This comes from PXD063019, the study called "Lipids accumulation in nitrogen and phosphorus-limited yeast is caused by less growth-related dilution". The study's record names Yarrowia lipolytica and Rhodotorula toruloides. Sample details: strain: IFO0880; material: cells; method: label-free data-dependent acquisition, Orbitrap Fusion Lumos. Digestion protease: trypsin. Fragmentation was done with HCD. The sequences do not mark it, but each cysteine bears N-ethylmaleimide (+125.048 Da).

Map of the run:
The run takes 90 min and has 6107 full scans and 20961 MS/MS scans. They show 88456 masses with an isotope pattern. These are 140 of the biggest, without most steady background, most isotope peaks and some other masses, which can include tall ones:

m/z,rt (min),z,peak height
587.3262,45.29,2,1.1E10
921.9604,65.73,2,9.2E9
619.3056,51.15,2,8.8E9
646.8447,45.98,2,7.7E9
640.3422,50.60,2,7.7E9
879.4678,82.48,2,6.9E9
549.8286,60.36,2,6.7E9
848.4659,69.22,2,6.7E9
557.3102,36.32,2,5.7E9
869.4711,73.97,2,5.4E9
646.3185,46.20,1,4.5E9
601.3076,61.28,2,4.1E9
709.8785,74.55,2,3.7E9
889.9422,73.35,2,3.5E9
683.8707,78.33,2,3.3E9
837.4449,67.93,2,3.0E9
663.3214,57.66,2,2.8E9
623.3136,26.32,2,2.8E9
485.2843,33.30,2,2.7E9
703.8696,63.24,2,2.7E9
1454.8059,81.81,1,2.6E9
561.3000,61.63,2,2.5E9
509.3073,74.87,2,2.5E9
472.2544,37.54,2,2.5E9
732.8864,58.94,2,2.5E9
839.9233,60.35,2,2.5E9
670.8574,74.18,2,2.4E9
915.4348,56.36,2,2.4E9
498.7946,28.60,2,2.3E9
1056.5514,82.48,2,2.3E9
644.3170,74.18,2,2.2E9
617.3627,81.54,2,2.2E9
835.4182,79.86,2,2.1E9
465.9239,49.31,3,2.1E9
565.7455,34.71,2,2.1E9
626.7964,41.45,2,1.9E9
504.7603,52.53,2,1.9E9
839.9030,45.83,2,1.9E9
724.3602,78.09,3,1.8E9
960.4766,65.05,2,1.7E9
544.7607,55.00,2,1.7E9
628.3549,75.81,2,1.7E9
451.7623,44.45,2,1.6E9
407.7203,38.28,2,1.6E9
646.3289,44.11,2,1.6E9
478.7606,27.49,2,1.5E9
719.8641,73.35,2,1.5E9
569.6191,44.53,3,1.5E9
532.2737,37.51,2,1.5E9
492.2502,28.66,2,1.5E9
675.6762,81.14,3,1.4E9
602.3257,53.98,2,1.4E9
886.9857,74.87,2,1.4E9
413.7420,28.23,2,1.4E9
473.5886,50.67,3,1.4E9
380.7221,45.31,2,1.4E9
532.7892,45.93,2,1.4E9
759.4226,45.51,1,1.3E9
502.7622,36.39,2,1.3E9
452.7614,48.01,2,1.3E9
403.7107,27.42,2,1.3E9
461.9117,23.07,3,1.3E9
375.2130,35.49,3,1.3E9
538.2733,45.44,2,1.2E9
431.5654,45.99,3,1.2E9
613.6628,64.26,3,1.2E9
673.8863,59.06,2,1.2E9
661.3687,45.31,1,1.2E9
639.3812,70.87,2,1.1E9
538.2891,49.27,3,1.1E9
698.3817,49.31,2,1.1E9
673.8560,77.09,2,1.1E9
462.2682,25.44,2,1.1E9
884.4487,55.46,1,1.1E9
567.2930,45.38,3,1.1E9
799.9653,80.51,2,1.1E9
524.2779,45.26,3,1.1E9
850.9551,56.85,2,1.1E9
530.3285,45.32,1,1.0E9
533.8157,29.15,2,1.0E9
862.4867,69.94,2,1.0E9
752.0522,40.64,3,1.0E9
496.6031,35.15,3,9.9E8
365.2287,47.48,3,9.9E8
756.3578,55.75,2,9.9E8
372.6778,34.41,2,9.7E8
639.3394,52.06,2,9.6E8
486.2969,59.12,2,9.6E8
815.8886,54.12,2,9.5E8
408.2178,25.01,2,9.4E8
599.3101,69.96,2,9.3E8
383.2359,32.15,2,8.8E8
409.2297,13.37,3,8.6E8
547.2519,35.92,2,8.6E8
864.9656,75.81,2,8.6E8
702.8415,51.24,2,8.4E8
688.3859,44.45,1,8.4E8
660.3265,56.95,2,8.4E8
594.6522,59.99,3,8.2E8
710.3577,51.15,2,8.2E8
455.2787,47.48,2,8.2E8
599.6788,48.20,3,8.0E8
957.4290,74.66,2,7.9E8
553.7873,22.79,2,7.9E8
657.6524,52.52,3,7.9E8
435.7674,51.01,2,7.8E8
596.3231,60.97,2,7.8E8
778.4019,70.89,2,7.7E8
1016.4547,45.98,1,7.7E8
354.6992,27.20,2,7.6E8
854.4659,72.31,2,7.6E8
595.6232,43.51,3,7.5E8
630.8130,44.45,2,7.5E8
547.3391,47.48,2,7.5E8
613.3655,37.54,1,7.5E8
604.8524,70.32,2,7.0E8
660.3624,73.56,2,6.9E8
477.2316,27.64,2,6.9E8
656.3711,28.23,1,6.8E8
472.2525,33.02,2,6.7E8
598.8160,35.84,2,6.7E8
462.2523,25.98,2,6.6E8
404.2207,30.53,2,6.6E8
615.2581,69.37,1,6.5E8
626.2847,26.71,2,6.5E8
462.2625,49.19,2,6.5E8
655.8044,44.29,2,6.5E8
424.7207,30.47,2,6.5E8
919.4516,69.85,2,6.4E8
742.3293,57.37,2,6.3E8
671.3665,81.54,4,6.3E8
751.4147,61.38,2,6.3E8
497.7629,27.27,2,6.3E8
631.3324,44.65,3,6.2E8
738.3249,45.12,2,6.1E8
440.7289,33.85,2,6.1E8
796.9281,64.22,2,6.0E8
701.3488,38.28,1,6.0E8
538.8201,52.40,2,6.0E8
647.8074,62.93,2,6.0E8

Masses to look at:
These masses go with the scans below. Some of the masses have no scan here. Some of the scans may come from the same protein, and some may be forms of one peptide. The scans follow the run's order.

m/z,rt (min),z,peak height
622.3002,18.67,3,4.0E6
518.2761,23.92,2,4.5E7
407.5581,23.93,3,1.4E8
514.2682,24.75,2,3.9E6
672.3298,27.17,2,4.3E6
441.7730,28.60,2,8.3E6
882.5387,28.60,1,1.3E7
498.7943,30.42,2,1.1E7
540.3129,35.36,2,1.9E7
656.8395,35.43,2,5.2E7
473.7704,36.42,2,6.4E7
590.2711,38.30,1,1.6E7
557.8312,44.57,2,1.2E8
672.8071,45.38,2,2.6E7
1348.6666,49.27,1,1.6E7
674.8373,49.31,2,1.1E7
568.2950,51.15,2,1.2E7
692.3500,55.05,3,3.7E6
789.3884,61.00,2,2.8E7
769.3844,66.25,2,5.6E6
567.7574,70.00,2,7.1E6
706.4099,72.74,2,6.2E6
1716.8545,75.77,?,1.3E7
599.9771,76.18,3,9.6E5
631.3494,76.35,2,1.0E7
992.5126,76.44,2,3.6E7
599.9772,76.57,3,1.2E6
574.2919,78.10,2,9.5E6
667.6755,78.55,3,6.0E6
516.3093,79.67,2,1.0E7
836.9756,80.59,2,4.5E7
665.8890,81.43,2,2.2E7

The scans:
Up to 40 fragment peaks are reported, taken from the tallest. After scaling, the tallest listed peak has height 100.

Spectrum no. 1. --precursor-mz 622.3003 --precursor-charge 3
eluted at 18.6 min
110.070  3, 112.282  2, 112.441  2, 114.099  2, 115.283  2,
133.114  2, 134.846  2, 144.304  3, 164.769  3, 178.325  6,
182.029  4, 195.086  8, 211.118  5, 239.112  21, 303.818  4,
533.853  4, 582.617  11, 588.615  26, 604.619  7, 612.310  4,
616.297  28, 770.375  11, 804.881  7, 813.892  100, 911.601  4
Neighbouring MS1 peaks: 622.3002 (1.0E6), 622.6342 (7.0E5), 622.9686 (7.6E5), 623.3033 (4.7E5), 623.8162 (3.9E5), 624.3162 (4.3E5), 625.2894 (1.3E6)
What it could be: {"THSNTTAASSSFSSPARR": 0.60, "something else": 0.40}
Fragment ions: 612.310 is y12^2 | 770.375 is y15^2 | 813.892 is y16^2 | 588.615 is y17^3 | 239.112 is b2 | 804.881 is y16-18^2 | 211.118 is a2 | 616.297 is precursor-18^3 | 110.070 is immonium H

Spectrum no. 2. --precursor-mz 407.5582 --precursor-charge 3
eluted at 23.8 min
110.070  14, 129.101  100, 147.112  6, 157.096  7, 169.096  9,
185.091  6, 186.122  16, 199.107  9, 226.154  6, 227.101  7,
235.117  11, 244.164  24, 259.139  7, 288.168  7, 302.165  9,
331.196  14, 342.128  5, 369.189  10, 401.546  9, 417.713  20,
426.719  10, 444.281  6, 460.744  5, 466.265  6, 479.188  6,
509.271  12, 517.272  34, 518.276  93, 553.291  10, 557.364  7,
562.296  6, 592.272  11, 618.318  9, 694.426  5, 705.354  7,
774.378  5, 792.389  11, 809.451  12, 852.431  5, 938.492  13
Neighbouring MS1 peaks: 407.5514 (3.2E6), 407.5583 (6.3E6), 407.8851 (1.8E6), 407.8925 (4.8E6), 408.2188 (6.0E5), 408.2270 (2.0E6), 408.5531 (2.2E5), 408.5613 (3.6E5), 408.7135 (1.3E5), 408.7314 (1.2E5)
What it could be: {"GKPEDHLLSPK": 0.50, "GKPEDHILSPK": 0.50}
Leucine and isoleucine cannot be told apart here.
Fragment ions (top candidate): 147.112 is y1 | 244.164 is y2 | 331.196 is y3 | 444.281 is y4 | 557.364 is y5 | 694.426 is y6 | 809.451 is y7 | 938.492 is y8 | 518.276 is y9^2 | 186.122 is b2 | 129.101 is y1-18 | 226.154 is y2-18 | 157.096 is y3-18^2 | 460.744 is y8-18^2 | 509.271 is y9-18^2 | 169.096 is b2-17 | 185.091 is internal SP | 199.107 is internal PE-28 | 227.101 is internal PE | 342.128 is internal PED | 479.188 is internal PEDH | 592.272 is internal PEDHL | 705.354 is internal PEDHLL | 110.070 is immonium H

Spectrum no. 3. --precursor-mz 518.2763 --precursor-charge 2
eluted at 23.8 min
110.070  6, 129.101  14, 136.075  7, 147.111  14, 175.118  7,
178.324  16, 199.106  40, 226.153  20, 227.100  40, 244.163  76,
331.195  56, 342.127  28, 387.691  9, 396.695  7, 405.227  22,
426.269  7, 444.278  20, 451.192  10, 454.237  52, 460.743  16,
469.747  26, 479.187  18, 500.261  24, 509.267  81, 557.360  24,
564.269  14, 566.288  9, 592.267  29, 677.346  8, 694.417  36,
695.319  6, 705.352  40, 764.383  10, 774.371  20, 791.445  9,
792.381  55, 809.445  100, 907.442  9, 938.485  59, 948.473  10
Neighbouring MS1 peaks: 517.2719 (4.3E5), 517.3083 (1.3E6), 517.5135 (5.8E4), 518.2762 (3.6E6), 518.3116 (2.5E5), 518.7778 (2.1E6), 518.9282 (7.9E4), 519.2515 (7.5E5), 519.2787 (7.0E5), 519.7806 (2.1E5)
What it could be: {"PEDHLLSPK": 0.85, "PEDHILSPK": 0.10}
Leucine and isoleucine cannot be told apart here.
Fragment ions (top candidate): 147.111 is y1 | 244.163 is y2 | 331.195 is y3 | 444.278 is y4 | 557.360 is y5 | 694.417 is y6 | 809.445 is y7 | 405.227 is y7^2 | 938.485 is y8 | 469.747 is y8^2 | 227.100 is b2 | 342.127 is b3 | 479.187 is b4 | 592.267 is b5 | 705.352 is b6 | 792.381 is b7 | 396.695 is b7^2 | 129.101 is y1-18 | 226.153 is y2-18 | 426.269 is y4-18 | 460.743 is y8-18^2 | 774.371 is b7-18 | 387.691 is b7-18^2 | 199.106 is a2 | 451.192 is a4 | 564.269 is a5 | 764.383 is a7 | 509.267 is precursor-18^2 | 110.070 is immonium H

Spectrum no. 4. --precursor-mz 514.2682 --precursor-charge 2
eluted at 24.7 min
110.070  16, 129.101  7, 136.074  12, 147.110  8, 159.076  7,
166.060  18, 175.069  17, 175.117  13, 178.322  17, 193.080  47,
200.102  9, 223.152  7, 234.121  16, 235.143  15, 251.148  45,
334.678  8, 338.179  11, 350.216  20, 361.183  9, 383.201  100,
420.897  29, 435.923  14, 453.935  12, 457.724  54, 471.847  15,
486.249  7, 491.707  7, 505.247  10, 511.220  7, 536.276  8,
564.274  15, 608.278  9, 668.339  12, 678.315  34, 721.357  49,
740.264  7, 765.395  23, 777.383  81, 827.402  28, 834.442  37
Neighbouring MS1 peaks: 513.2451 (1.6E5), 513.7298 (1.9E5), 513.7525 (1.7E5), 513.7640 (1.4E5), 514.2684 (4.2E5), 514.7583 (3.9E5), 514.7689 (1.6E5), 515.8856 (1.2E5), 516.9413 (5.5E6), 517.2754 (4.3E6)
What it could be: {"IHVNPEYR": 0.95}
Fragment ions: 175.117 is y1 | 338.179 is y2 | 564.274 is y4 | 678.315 is y5 | 777.383 is y6 | 457.724 is y7^2 | 251.148 is b2 | 350.216 is b3 | 223.152 is a2 | 110.070 is immonium H | 136.074 is immonium Y

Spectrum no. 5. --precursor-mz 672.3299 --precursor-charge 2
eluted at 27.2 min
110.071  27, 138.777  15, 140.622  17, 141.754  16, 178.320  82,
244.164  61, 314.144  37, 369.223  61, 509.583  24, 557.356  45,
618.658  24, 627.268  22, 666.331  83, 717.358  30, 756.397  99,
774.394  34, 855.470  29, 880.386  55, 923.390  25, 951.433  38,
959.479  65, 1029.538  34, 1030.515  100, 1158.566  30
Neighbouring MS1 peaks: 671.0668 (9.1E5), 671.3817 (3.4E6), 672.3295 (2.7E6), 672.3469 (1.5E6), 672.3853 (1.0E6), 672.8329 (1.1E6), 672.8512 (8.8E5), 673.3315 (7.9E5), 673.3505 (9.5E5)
What it could be: {"NAQANAEVNGLDK": 0.90}
Fragment ions: 774.394 is y7 | 959.479 is y9 | 1030.515 is y10 | 1158.566 is y11 | 314.144 is b3 | 951.433 is b10-18

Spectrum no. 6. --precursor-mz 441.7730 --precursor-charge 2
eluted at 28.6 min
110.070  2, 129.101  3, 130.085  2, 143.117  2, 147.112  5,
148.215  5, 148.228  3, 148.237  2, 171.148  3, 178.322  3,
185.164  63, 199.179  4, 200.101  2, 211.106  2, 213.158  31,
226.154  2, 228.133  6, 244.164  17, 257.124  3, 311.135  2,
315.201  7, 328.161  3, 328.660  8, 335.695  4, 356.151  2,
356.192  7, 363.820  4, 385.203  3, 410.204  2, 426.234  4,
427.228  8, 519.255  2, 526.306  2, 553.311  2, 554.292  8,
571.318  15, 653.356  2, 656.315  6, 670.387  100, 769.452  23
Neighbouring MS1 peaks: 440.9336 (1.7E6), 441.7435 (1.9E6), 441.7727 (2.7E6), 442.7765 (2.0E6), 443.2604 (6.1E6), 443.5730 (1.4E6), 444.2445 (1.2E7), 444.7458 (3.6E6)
What it could be: {"IVVQQAPK": 0.99}
Fragment ions: 147.112 is y1 | 244.164 is y2 | 315.201 is y3 | 571.318 is y5 | 670.387 is y6 | 335.695 is y6^2 | 769.452 is y7 | 213.158 is b2 | 129.101 is y1-18 | 130.085 is y1-17 | 226.154 is y2-18 | 426.234 is y4-17 | 554.292 is y5-17 | 653.356 is y6-17 | 185.164 is a2 | 200.101 is internal QA | 228.133 is internal VQ | 257.124 is internal QQ | 328.161 is internal QQA | 356.192 is internal VQQ | 427.228 is internal VQQA

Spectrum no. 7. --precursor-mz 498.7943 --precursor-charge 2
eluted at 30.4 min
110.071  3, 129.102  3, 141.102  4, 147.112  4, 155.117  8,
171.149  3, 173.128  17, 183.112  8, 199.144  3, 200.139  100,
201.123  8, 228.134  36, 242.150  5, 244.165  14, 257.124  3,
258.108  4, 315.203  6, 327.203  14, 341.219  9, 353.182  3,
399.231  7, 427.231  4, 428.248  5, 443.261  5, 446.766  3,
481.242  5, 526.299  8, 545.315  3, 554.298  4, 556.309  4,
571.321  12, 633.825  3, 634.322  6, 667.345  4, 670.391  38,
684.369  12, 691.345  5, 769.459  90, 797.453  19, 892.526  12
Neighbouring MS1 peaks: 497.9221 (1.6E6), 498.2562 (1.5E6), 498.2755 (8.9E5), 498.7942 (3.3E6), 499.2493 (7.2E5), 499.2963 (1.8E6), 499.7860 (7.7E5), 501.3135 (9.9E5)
Relative to scan 6, the neutral mass is about 114.04 Da heavier. Recurring here: scan 6's y1, y2, y3, y5, y6 and y7. Shifted by that mass: that scan's b2 to 327.203 (b3 here).
What it could be: {"NIVVQQAPK": 0.99}
Fragment ions: 147.112 is y1 | 244.165 is y2 | 315.203 is y3 | 443.261 is y4 | 571.321 is y5 | 670.391 is y6 | 769.459 is y7 | 228.134 is b2 | 327.203 is b3 | 129.102 is y1-18 | 554.298 is y5-17 | 200.139 is a2 | 171.149 is internal VV-28 | 199.144 is internal VV | 257.124 is internal QQ | 427.231 is internal VQQA

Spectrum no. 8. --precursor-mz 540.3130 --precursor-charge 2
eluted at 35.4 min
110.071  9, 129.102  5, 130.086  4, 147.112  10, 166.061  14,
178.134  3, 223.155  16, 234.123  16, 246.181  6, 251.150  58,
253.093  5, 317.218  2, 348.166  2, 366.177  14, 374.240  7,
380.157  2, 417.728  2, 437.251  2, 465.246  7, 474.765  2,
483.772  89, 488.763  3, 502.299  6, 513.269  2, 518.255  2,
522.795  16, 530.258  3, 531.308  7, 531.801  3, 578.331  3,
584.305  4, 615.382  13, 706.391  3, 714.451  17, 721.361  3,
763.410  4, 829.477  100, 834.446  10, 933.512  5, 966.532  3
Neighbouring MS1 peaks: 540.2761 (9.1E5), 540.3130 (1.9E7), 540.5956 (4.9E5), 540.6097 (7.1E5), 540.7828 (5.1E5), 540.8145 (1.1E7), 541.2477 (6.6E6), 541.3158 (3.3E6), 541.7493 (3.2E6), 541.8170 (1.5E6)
What it could be: {"LHDVLQGAVK": 0.99}
Fragment ions: 147.112 is y1 | 246.181 is y2 | 317.218 is y3 | 374.240 is y4 | 502.299 is y5 | 615.382 is y6 | 714.451 is y7 | 829.477 is y8 | 966.532 is y9 | 483.772 is y9^2 | 251.150 is b2 | 366.177 is b3 | 465.246 is b4 | 578.331 is b5 | 706.391 is b6 | 763.410 is b7 | 834.446 is b8 | 417.728 is b8^2 | 933.512 is b9 | 129.102 is y1-18 | 130.086 is y1-17 | 474.765 is y9-18^2 | 348.166 is b3-18 | 223.155 is a2 | 437.251 is a4 | 531.308 is precursor-18^2 | 531.801 is precursor-17^2 | 253.093 is internal HD | 110.071 is immonium H

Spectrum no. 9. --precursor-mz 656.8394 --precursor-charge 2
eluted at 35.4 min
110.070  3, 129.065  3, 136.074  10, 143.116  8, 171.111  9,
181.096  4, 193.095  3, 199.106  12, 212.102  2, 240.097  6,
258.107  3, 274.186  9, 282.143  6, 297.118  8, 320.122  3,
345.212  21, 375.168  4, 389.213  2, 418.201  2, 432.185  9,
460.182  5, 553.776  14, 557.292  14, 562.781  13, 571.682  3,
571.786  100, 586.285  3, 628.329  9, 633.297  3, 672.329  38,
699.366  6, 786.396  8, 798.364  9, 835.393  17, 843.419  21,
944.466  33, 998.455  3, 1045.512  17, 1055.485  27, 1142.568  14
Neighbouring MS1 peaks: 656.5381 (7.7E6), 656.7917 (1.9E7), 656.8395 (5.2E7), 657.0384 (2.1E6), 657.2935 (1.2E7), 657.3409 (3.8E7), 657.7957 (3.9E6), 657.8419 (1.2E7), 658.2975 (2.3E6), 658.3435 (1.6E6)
What it could be: {"GLPTTGSAAPDPTK": 0.99}
Fragment ions: 345.212 is y3 | 557.292 is y5 | 628.329 is y6 | 699.366 is y7 | 786.396 is y8 | 843.419 is y9 | 944.466 is y10 | 1045.512 is y11 | 1142.568 is y12 | 571.786 is y12^2 | 171.111 is b2 | 562.781 is y12-18^2 | 143.116 is a2 | 181.096 is internal PT-18 | 199.106 is internal PT

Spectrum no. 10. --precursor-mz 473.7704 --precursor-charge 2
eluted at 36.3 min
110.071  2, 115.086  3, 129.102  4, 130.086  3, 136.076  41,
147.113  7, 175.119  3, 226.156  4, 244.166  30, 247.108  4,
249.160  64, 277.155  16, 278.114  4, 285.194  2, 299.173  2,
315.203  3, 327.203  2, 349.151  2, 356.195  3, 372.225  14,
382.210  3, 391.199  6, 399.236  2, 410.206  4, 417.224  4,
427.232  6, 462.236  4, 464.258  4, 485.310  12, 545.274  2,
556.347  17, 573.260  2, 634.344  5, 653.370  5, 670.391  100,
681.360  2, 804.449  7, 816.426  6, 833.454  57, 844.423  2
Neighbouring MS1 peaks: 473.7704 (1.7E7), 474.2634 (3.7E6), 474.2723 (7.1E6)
What it could be: {"IYNALGAPK": 0.99}
Fragment ions: 147.113 is y1 | 244.166 is y2 | 315.203 is y3 | 372.225 is y4 | 485.310 is y5 | 556.347 is y6 | 670.391 is y7 | 833.454 is y8 | 277.155 is b2 | 391.199 is b3 | 462.236 is b4 | 129.102 is y1-18 | 130.086 is y1-17 | 226.156 is y2-18 | 653.370 is y7-17 | 816.426 is y8-17 | 249.160 is a2 | 278.114 is internal YN | 299.173 is internal NAL | 349.151 is internal YNA | 356.195 is internal NALG | 136.076 is immonium Y

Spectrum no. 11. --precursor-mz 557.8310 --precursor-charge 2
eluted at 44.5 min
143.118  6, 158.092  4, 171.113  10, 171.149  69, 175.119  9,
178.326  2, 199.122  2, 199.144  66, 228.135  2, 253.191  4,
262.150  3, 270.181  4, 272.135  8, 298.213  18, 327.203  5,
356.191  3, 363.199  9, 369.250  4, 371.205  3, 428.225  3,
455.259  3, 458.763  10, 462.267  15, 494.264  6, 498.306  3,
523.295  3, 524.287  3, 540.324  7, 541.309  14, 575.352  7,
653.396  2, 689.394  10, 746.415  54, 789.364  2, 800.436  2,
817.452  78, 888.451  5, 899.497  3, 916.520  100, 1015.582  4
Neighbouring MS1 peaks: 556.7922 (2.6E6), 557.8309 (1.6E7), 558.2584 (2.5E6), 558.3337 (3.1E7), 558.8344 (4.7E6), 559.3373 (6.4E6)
What it could be: {"VVVAGNLVTSR": 0.99}
Fragment ions: 175.119 is y1 | 262.150 is y2 | 363.199 is y3 | 462.267 is y4 | 575.352 is y5 | 689.394 is y6 | 746.415 is y7 | 817.452 is y8 | 916.520 is y9 | 458.763 is y9^2 | 1015.582 is y10 | 199.144 is b2 | 298.213 is b3 | 369.250 is b4 | 653.396 is b7 | 158.092 is y1-17 | 899.497 is y9-17 | 171.149 is a2 | 143.118 is internal VA-28 | 171.113 is internal VA | 228.135 is internal NL | 270.181 is internal VVA | 327.203 is internal NLV | 356.191 is internal AGNL

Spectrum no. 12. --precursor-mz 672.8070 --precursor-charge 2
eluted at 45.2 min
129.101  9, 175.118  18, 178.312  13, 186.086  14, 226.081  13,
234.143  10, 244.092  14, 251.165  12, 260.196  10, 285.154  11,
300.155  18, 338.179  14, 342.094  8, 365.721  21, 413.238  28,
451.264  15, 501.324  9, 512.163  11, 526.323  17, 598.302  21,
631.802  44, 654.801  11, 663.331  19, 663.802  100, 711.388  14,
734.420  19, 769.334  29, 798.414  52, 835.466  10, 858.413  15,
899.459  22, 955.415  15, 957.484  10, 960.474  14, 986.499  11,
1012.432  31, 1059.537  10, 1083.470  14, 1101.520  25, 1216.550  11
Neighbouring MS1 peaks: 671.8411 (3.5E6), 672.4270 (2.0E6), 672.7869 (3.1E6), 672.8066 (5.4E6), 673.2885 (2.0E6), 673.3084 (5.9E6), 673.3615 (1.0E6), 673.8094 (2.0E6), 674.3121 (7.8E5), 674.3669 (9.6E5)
What it could be: {"QDDSTSLM(ox)LYR": 0.99}
Fragment ions: 175.118 is y1 | 338.179 is y2 | 451.264 is y3 | 598.302 is y4 | 711.388 is y5 | 798.414 is y6 | 899.459 is y7 | 986.499 is y8 | 1101.520 is y9 | 1216.550 is y10 | 244.092 is b2 | 734.420 is y6-64 | 835.466 is y7-64 | 226.081 is b2-18 | 342.094 is b3-17 | 663.802 is precursor-18^2
Probably co-isolated: SSSAGWSDFADSK (2+, m/z 672.79): 234.143 is y2 | 769.334 is y7 | 955.415 is y8 | 1012.432 is y9 | 1083.470 is y10

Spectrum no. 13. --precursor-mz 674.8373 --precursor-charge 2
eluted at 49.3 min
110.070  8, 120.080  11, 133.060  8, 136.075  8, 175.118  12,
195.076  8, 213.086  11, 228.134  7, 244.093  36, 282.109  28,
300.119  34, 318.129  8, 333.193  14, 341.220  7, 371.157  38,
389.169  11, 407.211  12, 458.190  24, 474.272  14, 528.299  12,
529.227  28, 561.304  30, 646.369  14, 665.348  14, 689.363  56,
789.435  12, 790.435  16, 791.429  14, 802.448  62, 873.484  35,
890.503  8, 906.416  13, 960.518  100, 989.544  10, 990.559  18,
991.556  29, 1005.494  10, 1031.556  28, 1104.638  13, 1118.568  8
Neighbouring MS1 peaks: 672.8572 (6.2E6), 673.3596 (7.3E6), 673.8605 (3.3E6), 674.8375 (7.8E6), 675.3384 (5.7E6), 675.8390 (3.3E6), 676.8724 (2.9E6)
What it could be: {"(ac)-STSASAIQSGLER": 0.99}
Fragment ions: 175.118 is y1 | 474.272 is y4 | 561.304 is y5 | 689.363 is y6 | 802.448 is y7 | 873.484 is y8 | 960.518 is y9 | 1031.556 is y10 | 318.129 is b3 | 389.169 is b4 | 213.086 is b2-18 | 300.119 is b3-18 | 371.157 is b4-18 | 458.190 is b5-18 | 529.227 is b6-18

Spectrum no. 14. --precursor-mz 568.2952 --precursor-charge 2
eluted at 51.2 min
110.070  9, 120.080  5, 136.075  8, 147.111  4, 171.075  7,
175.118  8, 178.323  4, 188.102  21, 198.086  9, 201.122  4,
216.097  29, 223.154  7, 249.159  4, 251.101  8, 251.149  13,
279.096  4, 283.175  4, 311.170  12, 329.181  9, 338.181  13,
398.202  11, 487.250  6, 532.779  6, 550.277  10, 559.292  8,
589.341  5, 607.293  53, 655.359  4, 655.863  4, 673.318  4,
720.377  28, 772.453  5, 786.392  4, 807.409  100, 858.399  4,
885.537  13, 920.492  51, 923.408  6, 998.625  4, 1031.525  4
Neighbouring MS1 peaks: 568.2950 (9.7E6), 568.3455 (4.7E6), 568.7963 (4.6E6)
What it could be: {"NTLSLGNFNR": 0.99}
Fragment ions: 175.118 is y1 | 550.277 is y4 | 607.293 is y5 | 720.377 is y6 | 807.409 is y7 | 920.492 is y8 | 216.097 is b2 | 329.181 is b3 | 198.086 is b2-18 | 311.170 is b3-18 | 398.202 is b4-18 | 188.102 is a2 | 559.292 is precursor-18^2 | 201.122 is internal LS | 120.080 is immonium F

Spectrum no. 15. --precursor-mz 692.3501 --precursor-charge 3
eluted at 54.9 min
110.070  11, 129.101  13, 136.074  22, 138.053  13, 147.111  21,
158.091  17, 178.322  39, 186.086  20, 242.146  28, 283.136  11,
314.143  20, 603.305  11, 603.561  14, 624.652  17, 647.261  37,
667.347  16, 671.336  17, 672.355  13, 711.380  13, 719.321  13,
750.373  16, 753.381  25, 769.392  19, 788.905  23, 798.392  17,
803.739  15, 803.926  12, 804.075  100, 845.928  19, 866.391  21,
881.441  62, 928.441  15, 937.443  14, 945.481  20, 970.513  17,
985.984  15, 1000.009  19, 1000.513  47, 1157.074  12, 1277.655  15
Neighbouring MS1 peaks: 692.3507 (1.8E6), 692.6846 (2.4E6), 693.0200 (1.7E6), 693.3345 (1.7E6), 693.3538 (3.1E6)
What it could be: {"NAQANAEVNGLDKDELFVK": 0.90}
Fragment ions: 147.111 is y1 | 1277.655 is y11 | 753.381 is y13^2 | 788.905 is y14^2 | 845.928 is y15^2 | 881.441 is y16^2 | 945.481 is y17^2 | 186.086 is b2 | 314.143 is b3 | 129.101 is y1-18 | 158.091 is a2

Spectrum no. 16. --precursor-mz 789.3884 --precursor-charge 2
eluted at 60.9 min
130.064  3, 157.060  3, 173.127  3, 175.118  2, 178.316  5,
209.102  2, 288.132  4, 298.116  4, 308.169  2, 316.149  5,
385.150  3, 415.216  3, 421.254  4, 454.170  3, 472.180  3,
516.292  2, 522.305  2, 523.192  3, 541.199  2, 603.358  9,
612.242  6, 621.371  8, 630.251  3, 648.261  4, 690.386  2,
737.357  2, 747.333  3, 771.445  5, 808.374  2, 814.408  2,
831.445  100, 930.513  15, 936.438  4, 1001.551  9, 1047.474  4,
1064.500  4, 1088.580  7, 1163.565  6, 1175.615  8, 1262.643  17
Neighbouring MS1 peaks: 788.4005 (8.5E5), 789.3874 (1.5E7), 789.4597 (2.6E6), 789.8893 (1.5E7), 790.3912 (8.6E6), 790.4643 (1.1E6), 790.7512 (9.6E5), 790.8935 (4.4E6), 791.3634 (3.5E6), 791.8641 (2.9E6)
What it could be: {"EWSSSAVPFAAAAQR": 0.99}
Fragment ions: 175.118 is y1 | 516.292 is y5 | 831.445 is y8 | 930.513 is y9 | 1001.551 is y10 | 1088.580 is y11 | 1175.615 is y12 | 1262.643 is y13 | 648.261 is b6 | 747.333 is b7 | 298.116 is b2-18 | 385.150 is b3-18 | 472.180 is b4-18 | 630.251 is b6-18 | 288.132 is a2

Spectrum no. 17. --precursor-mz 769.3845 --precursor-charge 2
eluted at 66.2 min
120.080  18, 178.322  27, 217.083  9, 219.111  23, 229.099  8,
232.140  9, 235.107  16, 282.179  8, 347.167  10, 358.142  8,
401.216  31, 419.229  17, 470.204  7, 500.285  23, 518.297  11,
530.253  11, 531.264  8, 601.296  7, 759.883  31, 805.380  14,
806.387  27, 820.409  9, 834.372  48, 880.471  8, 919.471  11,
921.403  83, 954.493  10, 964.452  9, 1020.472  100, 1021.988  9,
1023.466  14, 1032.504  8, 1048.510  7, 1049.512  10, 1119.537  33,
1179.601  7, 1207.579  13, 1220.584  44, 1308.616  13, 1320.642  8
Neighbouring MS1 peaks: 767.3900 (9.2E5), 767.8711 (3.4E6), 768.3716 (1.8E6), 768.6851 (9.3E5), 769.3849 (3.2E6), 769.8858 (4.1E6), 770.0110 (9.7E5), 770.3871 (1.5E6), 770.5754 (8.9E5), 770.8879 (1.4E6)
What it could be: {"FAVTVVSPQFDDGR": 0.99}
Fragment ions: 232.140 is y2 | 347.167 is y3 | 834.372 is y7 | 921.403 is y8 | 1020.472 is y9 | 1119.537 is y10 | 1220.584 is y11 | 219.111 is b2 | 419.229 is b4 | 518.297 is b5 | 401.216 is b4-18 | 500.285 is b5-18 | 120.080 is immonium F

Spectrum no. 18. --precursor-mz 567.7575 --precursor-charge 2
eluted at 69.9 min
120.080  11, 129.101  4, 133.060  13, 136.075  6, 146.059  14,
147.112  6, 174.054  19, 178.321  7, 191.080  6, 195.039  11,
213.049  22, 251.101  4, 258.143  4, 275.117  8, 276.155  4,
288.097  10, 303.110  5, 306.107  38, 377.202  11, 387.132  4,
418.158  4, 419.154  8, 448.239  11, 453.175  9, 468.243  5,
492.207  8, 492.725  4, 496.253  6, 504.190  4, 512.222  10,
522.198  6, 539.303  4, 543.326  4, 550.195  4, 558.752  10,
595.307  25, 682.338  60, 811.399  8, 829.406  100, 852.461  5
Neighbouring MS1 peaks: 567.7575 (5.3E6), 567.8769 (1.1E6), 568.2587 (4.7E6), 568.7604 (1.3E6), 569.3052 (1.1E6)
What it could be: no reliable match

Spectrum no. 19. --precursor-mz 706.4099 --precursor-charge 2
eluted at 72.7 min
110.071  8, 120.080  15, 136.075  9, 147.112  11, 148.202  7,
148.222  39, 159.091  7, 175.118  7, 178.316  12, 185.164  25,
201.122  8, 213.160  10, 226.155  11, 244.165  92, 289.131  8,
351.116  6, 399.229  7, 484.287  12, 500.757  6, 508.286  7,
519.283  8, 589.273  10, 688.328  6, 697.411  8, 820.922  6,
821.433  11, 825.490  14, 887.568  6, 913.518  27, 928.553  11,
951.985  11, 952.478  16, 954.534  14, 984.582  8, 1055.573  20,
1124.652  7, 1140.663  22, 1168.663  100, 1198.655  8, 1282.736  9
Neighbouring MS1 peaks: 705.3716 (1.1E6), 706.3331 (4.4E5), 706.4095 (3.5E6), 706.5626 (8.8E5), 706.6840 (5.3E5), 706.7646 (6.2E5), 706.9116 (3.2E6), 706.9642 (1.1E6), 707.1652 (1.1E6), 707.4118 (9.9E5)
What it could be: {"RLVDVLEETLPK": 0.99}
Fragment ions: 147.112 is y1 | 244.165 is y2 | 928.553 is y8 | 484.287 is b4 | 825.490 is b7 | 954.534 is b8 | 1055.573 is b9 | 1168.663 is b10 | 226.155 is y2-18 | 519.283 is b9-18^2 | 1140.663 is a10 | 697.411 is precursor-18^2 | 185.164 is internal LV-28 | 213.160 is internal LV

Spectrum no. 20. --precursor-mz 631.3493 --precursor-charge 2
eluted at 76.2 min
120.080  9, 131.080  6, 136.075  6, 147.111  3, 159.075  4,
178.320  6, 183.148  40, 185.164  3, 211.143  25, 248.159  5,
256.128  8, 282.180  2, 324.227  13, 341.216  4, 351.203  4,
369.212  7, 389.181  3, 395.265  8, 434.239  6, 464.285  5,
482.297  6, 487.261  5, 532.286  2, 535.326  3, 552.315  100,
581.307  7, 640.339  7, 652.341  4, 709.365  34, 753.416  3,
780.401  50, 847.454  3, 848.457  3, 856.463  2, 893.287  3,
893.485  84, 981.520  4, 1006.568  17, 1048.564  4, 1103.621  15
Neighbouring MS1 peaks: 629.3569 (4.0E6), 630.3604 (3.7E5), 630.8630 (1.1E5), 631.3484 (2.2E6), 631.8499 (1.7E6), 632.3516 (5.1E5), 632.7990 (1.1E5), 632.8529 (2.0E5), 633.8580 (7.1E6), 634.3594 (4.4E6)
What it could be: {"SAPILAGAFWTK": 0.99}
Fragment ions: 147.111 is y1 | 248.159 is y2 | 434.239 is y3 | 581.307 is y4 | 652.341 is y5 | 709.365 is y6 | 780.401 is y7 | 893.485 is y8 | 1006.568 is y9 | 1103.621 is y10 | 552.315 is y10^2 | 159.075 is b2 | 256.128 is b3 | 369.212 is b4 | 482.297 is b5 | 351.203 is b4-18 | 464.285 is b5-18 | 535.326 is b6-18 | 131.080 is a2 | 341.216 is a4 | 183.148 is internal PI-28 | 211.143 is internal PI | 282.180 is internal API | 324.227 is internal PIL | 395.265 is internal APIL | 120.080 is immonium F

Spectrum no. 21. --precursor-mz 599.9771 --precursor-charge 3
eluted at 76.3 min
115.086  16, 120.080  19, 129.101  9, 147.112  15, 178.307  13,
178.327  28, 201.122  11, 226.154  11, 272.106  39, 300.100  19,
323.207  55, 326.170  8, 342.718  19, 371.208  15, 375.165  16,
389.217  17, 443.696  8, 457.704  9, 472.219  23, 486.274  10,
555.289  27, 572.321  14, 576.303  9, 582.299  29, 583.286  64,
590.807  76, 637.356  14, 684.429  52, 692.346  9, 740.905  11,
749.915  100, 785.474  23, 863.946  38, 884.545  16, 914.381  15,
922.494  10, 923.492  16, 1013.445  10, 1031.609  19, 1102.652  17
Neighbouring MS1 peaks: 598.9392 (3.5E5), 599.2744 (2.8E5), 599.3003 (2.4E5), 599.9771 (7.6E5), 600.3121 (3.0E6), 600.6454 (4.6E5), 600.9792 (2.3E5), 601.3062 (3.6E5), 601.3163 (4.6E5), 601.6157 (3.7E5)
What it could be: {"ACGTTHAFVTPLDLVK": 0.99}
Fragment ions: 147.112 is y1 | 684.429 is y6 | 342.718 is y6^2 | 785.474 is y7 | 884.545 is y8 | 1031.609 is y9 | 1102.652 is y10 | 749.915 is y14^2 | 863.946 is y15^2 | 300.100 is b2 | 914.381 is b8 | 1013.445 is b9 | 129.101 is y1-18 | 740.905 is y14-18^2 | 272.106 is a2 | 201.122 is internal VT | 326.170 is internal PLD | 120.080 is immonium F

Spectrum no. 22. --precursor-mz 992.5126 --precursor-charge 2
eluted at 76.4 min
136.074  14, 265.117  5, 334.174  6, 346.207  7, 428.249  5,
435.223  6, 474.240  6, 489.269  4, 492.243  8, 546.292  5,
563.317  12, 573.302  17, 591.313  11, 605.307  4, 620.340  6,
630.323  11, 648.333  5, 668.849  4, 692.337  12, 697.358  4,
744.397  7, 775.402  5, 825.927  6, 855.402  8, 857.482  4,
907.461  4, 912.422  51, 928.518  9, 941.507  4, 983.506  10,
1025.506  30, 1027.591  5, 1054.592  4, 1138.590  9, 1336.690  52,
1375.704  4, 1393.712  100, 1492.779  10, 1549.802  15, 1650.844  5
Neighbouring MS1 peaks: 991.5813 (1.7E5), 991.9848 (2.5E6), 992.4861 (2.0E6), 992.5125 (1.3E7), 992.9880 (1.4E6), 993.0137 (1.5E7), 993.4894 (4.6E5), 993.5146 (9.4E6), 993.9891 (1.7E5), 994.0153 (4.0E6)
What it could be: {"GLYTGVGPTLIGYSMQGAAK": 0.99}
Fragment ions: 346.207 is y4 | 605.307 is y6 | 692.337 is y7 | 855.402 is y8 | 912.422 is y9 | 1025.506 is y10 | 1138.590 is y11 | 1336.690 is y13 | 668.849 is y13^2 | 1393.712 is y14 | 697.358 is y14^2 | 1492.779 is y15 | 1549.802 is y16 | 775.402 is y16^2 | 1650.844 is y17 | 825.927 is y17^2 | 907.461 is y18^2 | 334.174 is b3 | 435.223 is b4 | 492.243 is b5 | 591.313 is b6 | 648.333 is b7 | 1375.704 is y14-18 | 573.302 is b6-18 | 630.323 is b7-18 | 941.507 is b10-18 | 1054.592 is b11-18 | 563.317 is a6 | 620.340 is a7 | 983.506 is precursor-18^2 | 265.117 is internal YT | 136.074 is immonium Y
Probably co-isolated: EQFFM(ox)EQVALGEQLAAR (2+, m/z 991.98): 744.397 is y7 | 857.482 is y8 | 928.518 is y9 | 1027.591 is y10

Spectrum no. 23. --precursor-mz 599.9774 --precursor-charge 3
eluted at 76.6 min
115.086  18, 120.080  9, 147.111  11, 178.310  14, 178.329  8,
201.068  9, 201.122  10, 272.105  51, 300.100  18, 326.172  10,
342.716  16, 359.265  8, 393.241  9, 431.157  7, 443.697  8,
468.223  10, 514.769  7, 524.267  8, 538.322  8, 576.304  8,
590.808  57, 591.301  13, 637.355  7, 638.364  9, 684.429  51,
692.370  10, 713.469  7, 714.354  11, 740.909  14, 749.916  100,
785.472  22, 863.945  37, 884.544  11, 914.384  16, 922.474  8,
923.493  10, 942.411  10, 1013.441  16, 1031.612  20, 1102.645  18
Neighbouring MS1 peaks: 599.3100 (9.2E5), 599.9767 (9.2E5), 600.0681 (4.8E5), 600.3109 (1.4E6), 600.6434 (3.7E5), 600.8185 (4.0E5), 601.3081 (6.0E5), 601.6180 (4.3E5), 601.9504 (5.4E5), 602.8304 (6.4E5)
Same precursor as scan 21 and at about the same time. Recurring here: scan 21's y6, y6^2, y7, y8, y9, y10, y14^2 and y15^2.
What it could be: {"ACGTTHAFVTPLDLVK": 0.99}
Fragment ions: 147.111 is y1 | 359.265 is y3 | 684.429 is y6 | 342.716 is y6^2 | 785.472 is y7 | 393.241 is y7^2 | 884.544 is y8 | 1031.612 is y9 | 1102.645 is y10 | 749.916 is y14^2 | 863.945 is y15^2 | 300.100 is b2 | 914.384 is b8 | 1013.441 is b9 | 740.909 is y14-18^2 | 272.105 is a2 | 201.122 is internal VT | 326.172 is internal PLD | 538.322 is internal PLDLV | 120.080 is immonium F

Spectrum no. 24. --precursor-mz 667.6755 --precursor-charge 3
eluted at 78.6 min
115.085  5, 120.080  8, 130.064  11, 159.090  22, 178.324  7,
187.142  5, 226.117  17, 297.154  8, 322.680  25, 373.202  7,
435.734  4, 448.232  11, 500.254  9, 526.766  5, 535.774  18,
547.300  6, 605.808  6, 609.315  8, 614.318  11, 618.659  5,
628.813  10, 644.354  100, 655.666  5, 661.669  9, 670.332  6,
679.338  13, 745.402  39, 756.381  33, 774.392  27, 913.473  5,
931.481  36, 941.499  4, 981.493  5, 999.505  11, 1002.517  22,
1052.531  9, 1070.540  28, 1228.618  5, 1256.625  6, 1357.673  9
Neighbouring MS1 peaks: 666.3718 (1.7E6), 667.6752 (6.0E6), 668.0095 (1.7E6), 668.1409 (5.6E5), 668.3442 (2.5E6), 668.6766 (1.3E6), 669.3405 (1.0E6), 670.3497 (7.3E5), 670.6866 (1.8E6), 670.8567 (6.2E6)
What it could be: {"EPRPFFPQAWTPVAAMR": 0.90}
Fragment ions: 448.232 is y4 | 547.300 is y5 | 644.354 is y6 | 322.680 is y6^2 | 745.402 is y7 | 373.202 is y7^2 | 931.481 is y8 | 1002.517 is y9 | 614.318 is y11^2 | 774.392 is b6 | 999.505 is b8 | 500.254 is b8^2 | 1070.540 is b9 | 535.774 is b9^2 | 1256.625 is b10 | 628.813 is b10^2 | 1357.673 is b11 | 679.338 is b11^2 | 913.473 is y8-18 | 605.808 is y11-17^2 | 609.315 is b5-18 | 756.381 is b6-18 | 981.493 is b8-18 | 1052.531 is b9-18 | 526.766 is b9-18^2 | 670.332 is b11-18^2 | 1228.618 is a10 | 661.669 is precursor-18^3 | 226.117 is internal PQ | 297.154 is internal PQA | 120.080 is immonium F | 159.090 is immonium W

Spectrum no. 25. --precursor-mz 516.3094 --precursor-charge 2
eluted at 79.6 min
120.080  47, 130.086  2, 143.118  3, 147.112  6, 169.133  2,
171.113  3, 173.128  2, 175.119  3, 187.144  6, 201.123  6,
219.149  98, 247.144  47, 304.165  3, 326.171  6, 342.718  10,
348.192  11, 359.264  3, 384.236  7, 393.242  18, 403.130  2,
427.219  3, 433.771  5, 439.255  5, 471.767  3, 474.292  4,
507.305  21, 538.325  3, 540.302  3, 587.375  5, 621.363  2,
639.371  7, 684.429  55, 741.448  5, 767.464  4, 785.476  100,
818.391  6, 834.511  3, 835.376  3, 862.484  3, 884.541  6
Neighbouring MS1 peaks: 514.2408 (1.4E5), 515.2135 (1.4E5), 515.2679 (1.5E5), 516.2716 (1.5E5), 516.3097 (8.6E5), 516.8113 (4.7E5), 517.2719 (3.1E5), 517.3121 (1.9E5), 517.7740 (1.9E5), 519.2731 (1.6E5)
Relative to scan 21, the neutral mass is about 766.31 Da lighter. The peaks in common include that scan's y1, y6, y6^2, y7 and y8. Shifted by that mass: scan 21's b9 to 247.144 (b2 here).
What it could be: {"FVTPLDLVK": 0.99}
Fragment ions: 147.112 is y1 | 359.264 is y3 | 474.292 is y4 | 587.375 is y5 | 684.429 is y6 | 342.718 is y6^2 | 785.476 is y7 | 393.242 is y7^2 | 884.541 is y8 | 247.144 is b2 | 348.192 is b3 | 130.086 is y1-17 | 767.464 is y7-18 | 384.236 is y7-18^2 | 433.771 is y8-18^2 | 219.149 is a2 | 507.305 is precursor-18^2 | 173.128 is internal VT-28 | 201.123 is internal VT | 326.171 is internal PLD | 427.219 is internal TPLD | 439.255 is internal PLDL | 538.325 is internal PLDLV | 120.080 is immonium F

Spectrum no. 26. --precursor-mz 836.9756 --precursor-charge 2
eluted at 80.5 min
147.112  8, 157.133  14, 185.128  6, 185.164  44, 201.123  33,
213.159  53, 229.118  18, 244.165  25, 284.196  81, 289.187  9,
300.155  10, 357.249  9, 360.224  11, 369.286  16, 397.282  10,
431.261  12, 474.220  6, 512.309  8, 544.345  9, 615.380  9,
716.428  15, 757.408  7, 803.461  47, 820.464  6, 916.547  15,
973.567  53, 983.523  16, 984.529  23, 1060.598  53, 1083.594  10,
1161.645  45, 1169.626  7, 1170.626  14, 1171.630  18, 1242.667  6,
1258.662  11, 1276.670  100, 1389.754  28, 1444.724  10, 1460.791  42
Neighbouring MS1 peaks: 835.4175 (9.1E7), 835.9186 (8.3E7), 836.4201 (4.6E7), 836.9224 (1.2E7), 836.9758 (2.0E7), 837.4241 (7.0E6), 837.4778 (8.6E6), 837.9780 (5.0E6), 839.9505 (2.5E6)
What it could be: {"IVAIDTSGLSTALAAAAK": 0.99}
Fragment ions: 147.112 is y1 | 289.187 is y3 | 360.224 is y4 | 431.261 is y5 | 544.345 is y6 | 615.380 is y7 | 716.428 is y8 | 803.461 is y9 | 916.547 is y10 | 973.567 is y11 | 1060.598 is y12 | 1161.645 is y13 | 1276.670 is y14 | 1389.754 is y15 | 1460.791 is y16 | 213.159 is b2 | 284.196 is b3 | 397.282 is b4 | 512.309 is b5 | 757.408 is b8 | 201.123 is y2-17 | 1258.662 is y14-18 | 185.164 is a2 | 369.286 is a4 | 157.133 is internal AI-28 | 185.128 is internal AI | 229.118 is internal ID | 300.155 is internal AID

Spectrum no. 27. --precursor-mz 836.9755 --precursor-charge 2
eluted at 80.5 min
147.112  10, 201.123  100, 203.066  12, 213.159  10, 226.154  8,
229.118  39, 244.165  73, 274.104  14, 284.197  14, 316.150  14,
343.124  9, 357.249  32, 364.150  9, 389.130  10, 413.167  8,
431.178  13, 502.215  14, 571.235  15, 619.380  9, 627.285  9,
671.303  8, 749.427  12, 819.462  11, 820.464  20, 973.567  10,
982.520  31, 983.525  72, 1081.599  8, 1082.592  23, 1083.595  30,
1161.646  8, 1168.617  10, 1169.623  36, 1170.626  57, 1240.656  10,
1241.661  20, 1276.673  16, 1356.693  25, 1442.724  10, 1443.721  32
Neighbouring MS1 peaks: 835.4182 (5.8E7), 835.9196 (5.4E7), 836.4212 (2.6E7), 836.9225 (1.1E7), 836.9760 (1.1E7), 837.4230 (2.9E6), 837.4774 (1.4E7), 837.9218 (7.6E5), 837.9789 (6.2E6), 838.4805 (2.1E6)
The same precursor as scan 26 and at about the same time. Shared peaks include scan 26's b2, b3, y1, y11, y13 and y14.
What it could be: {"IVAIDTSGLSTALAAAAK": 0.90}
Fragment ions: 147.112 is y1 | 973.567 is y11 | 1161.646 is y13 | 1276.673 is y14 | 213.159 is b2 | 284.197 is b3 | 201.123 is y2-17
Probably co-isolated: DLSDASVYAEYVLPK (2+, m/z 835.42): 229.118 is b2 | 244.165 is y2 | 316.150 is b3 | 357.249 is y3 | 431.178 is b4 | 502.215 is b5 | 619.380 is y5 | 819.462 is y7 | 982.520 is y8 | 1081.599 is y9 | 1168.617 is y10

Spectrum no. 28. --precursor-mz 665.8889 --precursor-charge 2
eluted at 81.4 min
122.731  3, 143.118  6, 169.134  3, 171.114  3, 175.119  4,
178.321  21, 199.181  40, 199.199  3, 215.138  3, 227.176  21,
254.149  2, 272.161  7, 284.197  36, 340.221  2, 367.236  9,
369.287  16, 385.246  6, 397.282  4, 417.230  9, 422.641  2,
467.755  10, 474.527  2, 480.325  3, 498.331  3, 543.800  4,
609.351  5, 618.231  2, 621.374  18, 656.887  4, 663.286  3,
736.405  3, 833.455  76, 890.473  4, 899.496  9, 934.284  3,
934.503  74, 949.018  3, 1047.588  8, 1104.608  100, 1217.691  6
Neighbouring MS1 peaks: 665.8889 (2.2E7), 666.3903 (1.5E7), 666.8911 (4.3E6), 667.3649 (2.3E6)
What it could be: {"ILGITPDYGLLR": 0.99}
Fragment ions: 175.119 is y1 | 621.374 is y5 | 736.405 is y6 | 833.455 is y7 | 417.230 is y7^2 | 934.503 is y8 | 467.755 is y8^2 | 1047.588 is y9 | 1104.608 is y10 | 1217.691 is y11 | 609.351 is y11^2 | 227.176 is b2 | 284.197 is b3 | 397.282 is b4 | 498.331 is b5 | 543.800 is y10-18^2 | 480.325 is b5-18 | 199.181 is a2 | 369.287 is a4 | 656.887 is precursor-18^2 | 143.118 is internal LG-28 | 171.114 is internal LG | 215.138 is internal IT | 254.149 is internal GIT-18 | 272.161 is internal GIT | 385.246 is internal LGIT

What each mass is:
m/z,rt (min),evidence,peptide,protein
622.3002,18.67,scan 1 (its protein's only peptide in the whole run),THSNTTAASSSFSSPARR (uncertain),"Uncharacterized protein (A0A0K3CQ95), if the peptide is right (rests on one peptide)"
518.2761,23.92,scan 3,PEDHLLSPK,Peptidase S8/S53 domain-containing protein (A0A0K3CL16)
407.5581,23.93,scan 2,GKPEDHLLSPK (I or L uncertain),Peptidase S8/S53 domain-containing protein (A0A0K3CL16)
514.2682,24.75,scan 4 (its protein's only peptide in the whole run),IHVNPEYR,DNA-(apurinic or apyrimidinic site) endonuclease (A0A061AEJ1) (rests on one peptide)
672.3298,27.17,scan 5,NAQANAEVNGLDK,FGENESH: predicted gene_11.181 protein (A0A0K3CJI0)
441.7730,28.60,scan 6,IVVQQAPK,FGENESH: predicted gene_11.181 protein (A0A0K3CJI0)
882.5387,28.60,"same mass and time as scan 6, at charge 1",IVVQQAPK,FGENESH: predicted gene_11.181 protein (A0A0K3CJI0)
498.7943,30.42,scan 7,NIVVQQAPK,FGENESH: predicted gene_11.181 protein (A0A0K3CJI0)
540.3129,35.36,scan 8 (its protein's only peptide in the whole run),LHDVLQGAVK,U three protein 23 (A0A061B584) (rests on one peptide)
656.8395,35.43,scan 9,GLPTTGSAAPDPTK,Mitochondrial carrier domain-containing protein (A0A2T0AIH6)
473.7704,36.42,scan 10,IYNALGAPK,Mitochondrial carrier domain-containing protein (A0A2T0AIH6)
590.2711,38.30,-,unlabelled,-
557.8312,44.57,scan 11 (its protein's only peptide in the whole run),VVVAGNLVTSR,D-lactate dehydratase (A0A061AL91) (rests on one peptide)
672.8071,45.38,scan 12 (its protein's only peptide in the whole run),QDDSTSLM(ox)LYR,Putative mitochondrion protein (A0A2T0A778) (rests on one peptide)
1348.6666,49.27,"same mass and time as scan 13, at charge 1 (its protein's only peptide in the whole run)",(ac)-STSASAIQSGLER,DNA-directed RNA polymerase III subunit RPC3 (A0A0K3CD82) (rests on one peptide)
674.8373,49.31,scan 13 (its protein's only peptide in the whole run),(ac)-STSASAIQSGLER,DNA-directed RNA polymerase III subunit RPC3 (A0A0K3CD82) (rests on one peptide)
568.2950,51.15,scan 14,NTLSLGNFNR,Peptidase S8/S53 domain-containing protein (A0A0K3CL16)
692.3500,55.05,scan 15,NAQANAEVNGLDKDELFVK,FGENESH: predicted gene_11.181 protein (A0A0K3CJI0)
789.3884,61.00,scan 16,EWSSSAVPFAAAAQR,Phosphomevalonate kinase (A0A0K3C7I9)
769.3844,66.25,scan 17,FAVTVVSPQFDDGR,Phosphomevalonate kinase (A0A0K3C7I9)
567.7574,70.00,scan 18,unlabelled,-
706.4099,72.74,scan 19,RLVDVLEETLPK,Ribosome 60S biogenesis N-terminal-domain containing protein (A0A0K3CKV2)
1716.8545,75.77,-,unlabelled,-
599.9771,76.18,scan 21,ACGTTHAFVTPLDLVK,Mitochondrial carrier domain-containing protein (A0A2T0AIH6)
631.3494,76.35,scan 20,SAPILAGAFWTK,Ribosome 60S biogenesis N-terminal-domain containing protein (A0A0K3CKV2)
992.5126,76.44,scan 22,GLYTGVGPTLIGYSMQGAAK,Mitochondrial carrier domain-containing protein (A0A2T0AIH6)
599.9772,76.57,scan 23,ACGTTHAFVTPLDLVK,Mitochondrial carrier domain-containing protein (A0A2T0AIH6)
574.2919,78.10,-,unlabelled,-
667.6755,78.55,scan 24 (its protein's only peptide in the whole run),EPRPFFPQAWTPVAAMR,Proteophosphoglycan ppg4 (A0A0K3C996) (rests on one peptide)
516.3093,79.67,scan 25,FVTPLDLVK,Mitochondrial carrier domain-containing protein (A0A2T0AIH6)
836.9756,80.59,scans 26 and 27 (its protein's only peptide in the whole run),IVAIDTSGLSTALAAAAK,Actin cortical patch SUR7/pH-response regulator PalI (A0A0K3CCV9) (rests on one peptide)
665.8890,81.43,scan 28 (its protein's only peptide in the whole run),ILGITPDYGLLR,BY PROTMAP: gi|472583398|gb|EMS21041.1| biotin-[acetyl-CoA-carboxylase] ligase [Rhodosporidium toruloides NP11] gi|647401696|emb|CDR48051.1| RHTO0S16e00188g1_1 [Rhodosporidium toruloides] (A0A0K3CJR9) (rests on one peptide)

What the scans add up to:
- Scans 2, 3 and 14: 3 peptides of Peptidase S8/S53 domain-containing protein (FGENESH: predicted gene_9.357, A0A0K3CL16). These scans cover residues 296-305 and 570-580 of its 672 residues.
- Scans 5, 6, 7 and 15: 4 peptides of FGENESH: predicted gene_11.181 protein (FGENESH: predicted gene_11.181, A0A0K3CJI0). These scans cover residues 130-157 of its 217 residues.
- Scans 9, 10, 21, 22, 23 and 25: 5 peptides of Mitochondrial carrier domain-containing protein (AAT19DRAFT_8889, A0A2T0AIH6). These scans cover residues 98-113, 142-161, 270-278 and 370-383 of its 384 residues.
- Scans 16 and 17: 2 peptides of Phosphomevalonate kinase (FGENESH: predicted gene_1.296, A0A0K3C7I9). These scans cover residues 52-65 and 363-377 of its 501 residues.
- Scans 19 and 20: 2 peptides of Ribosome 60S biogenesis N-terminal-domain containing protein (FGENESH: predicted gene_10.291, A0A0K3CKV2). These scans cover residues 363-374 and 782-793 of its 1899 residues.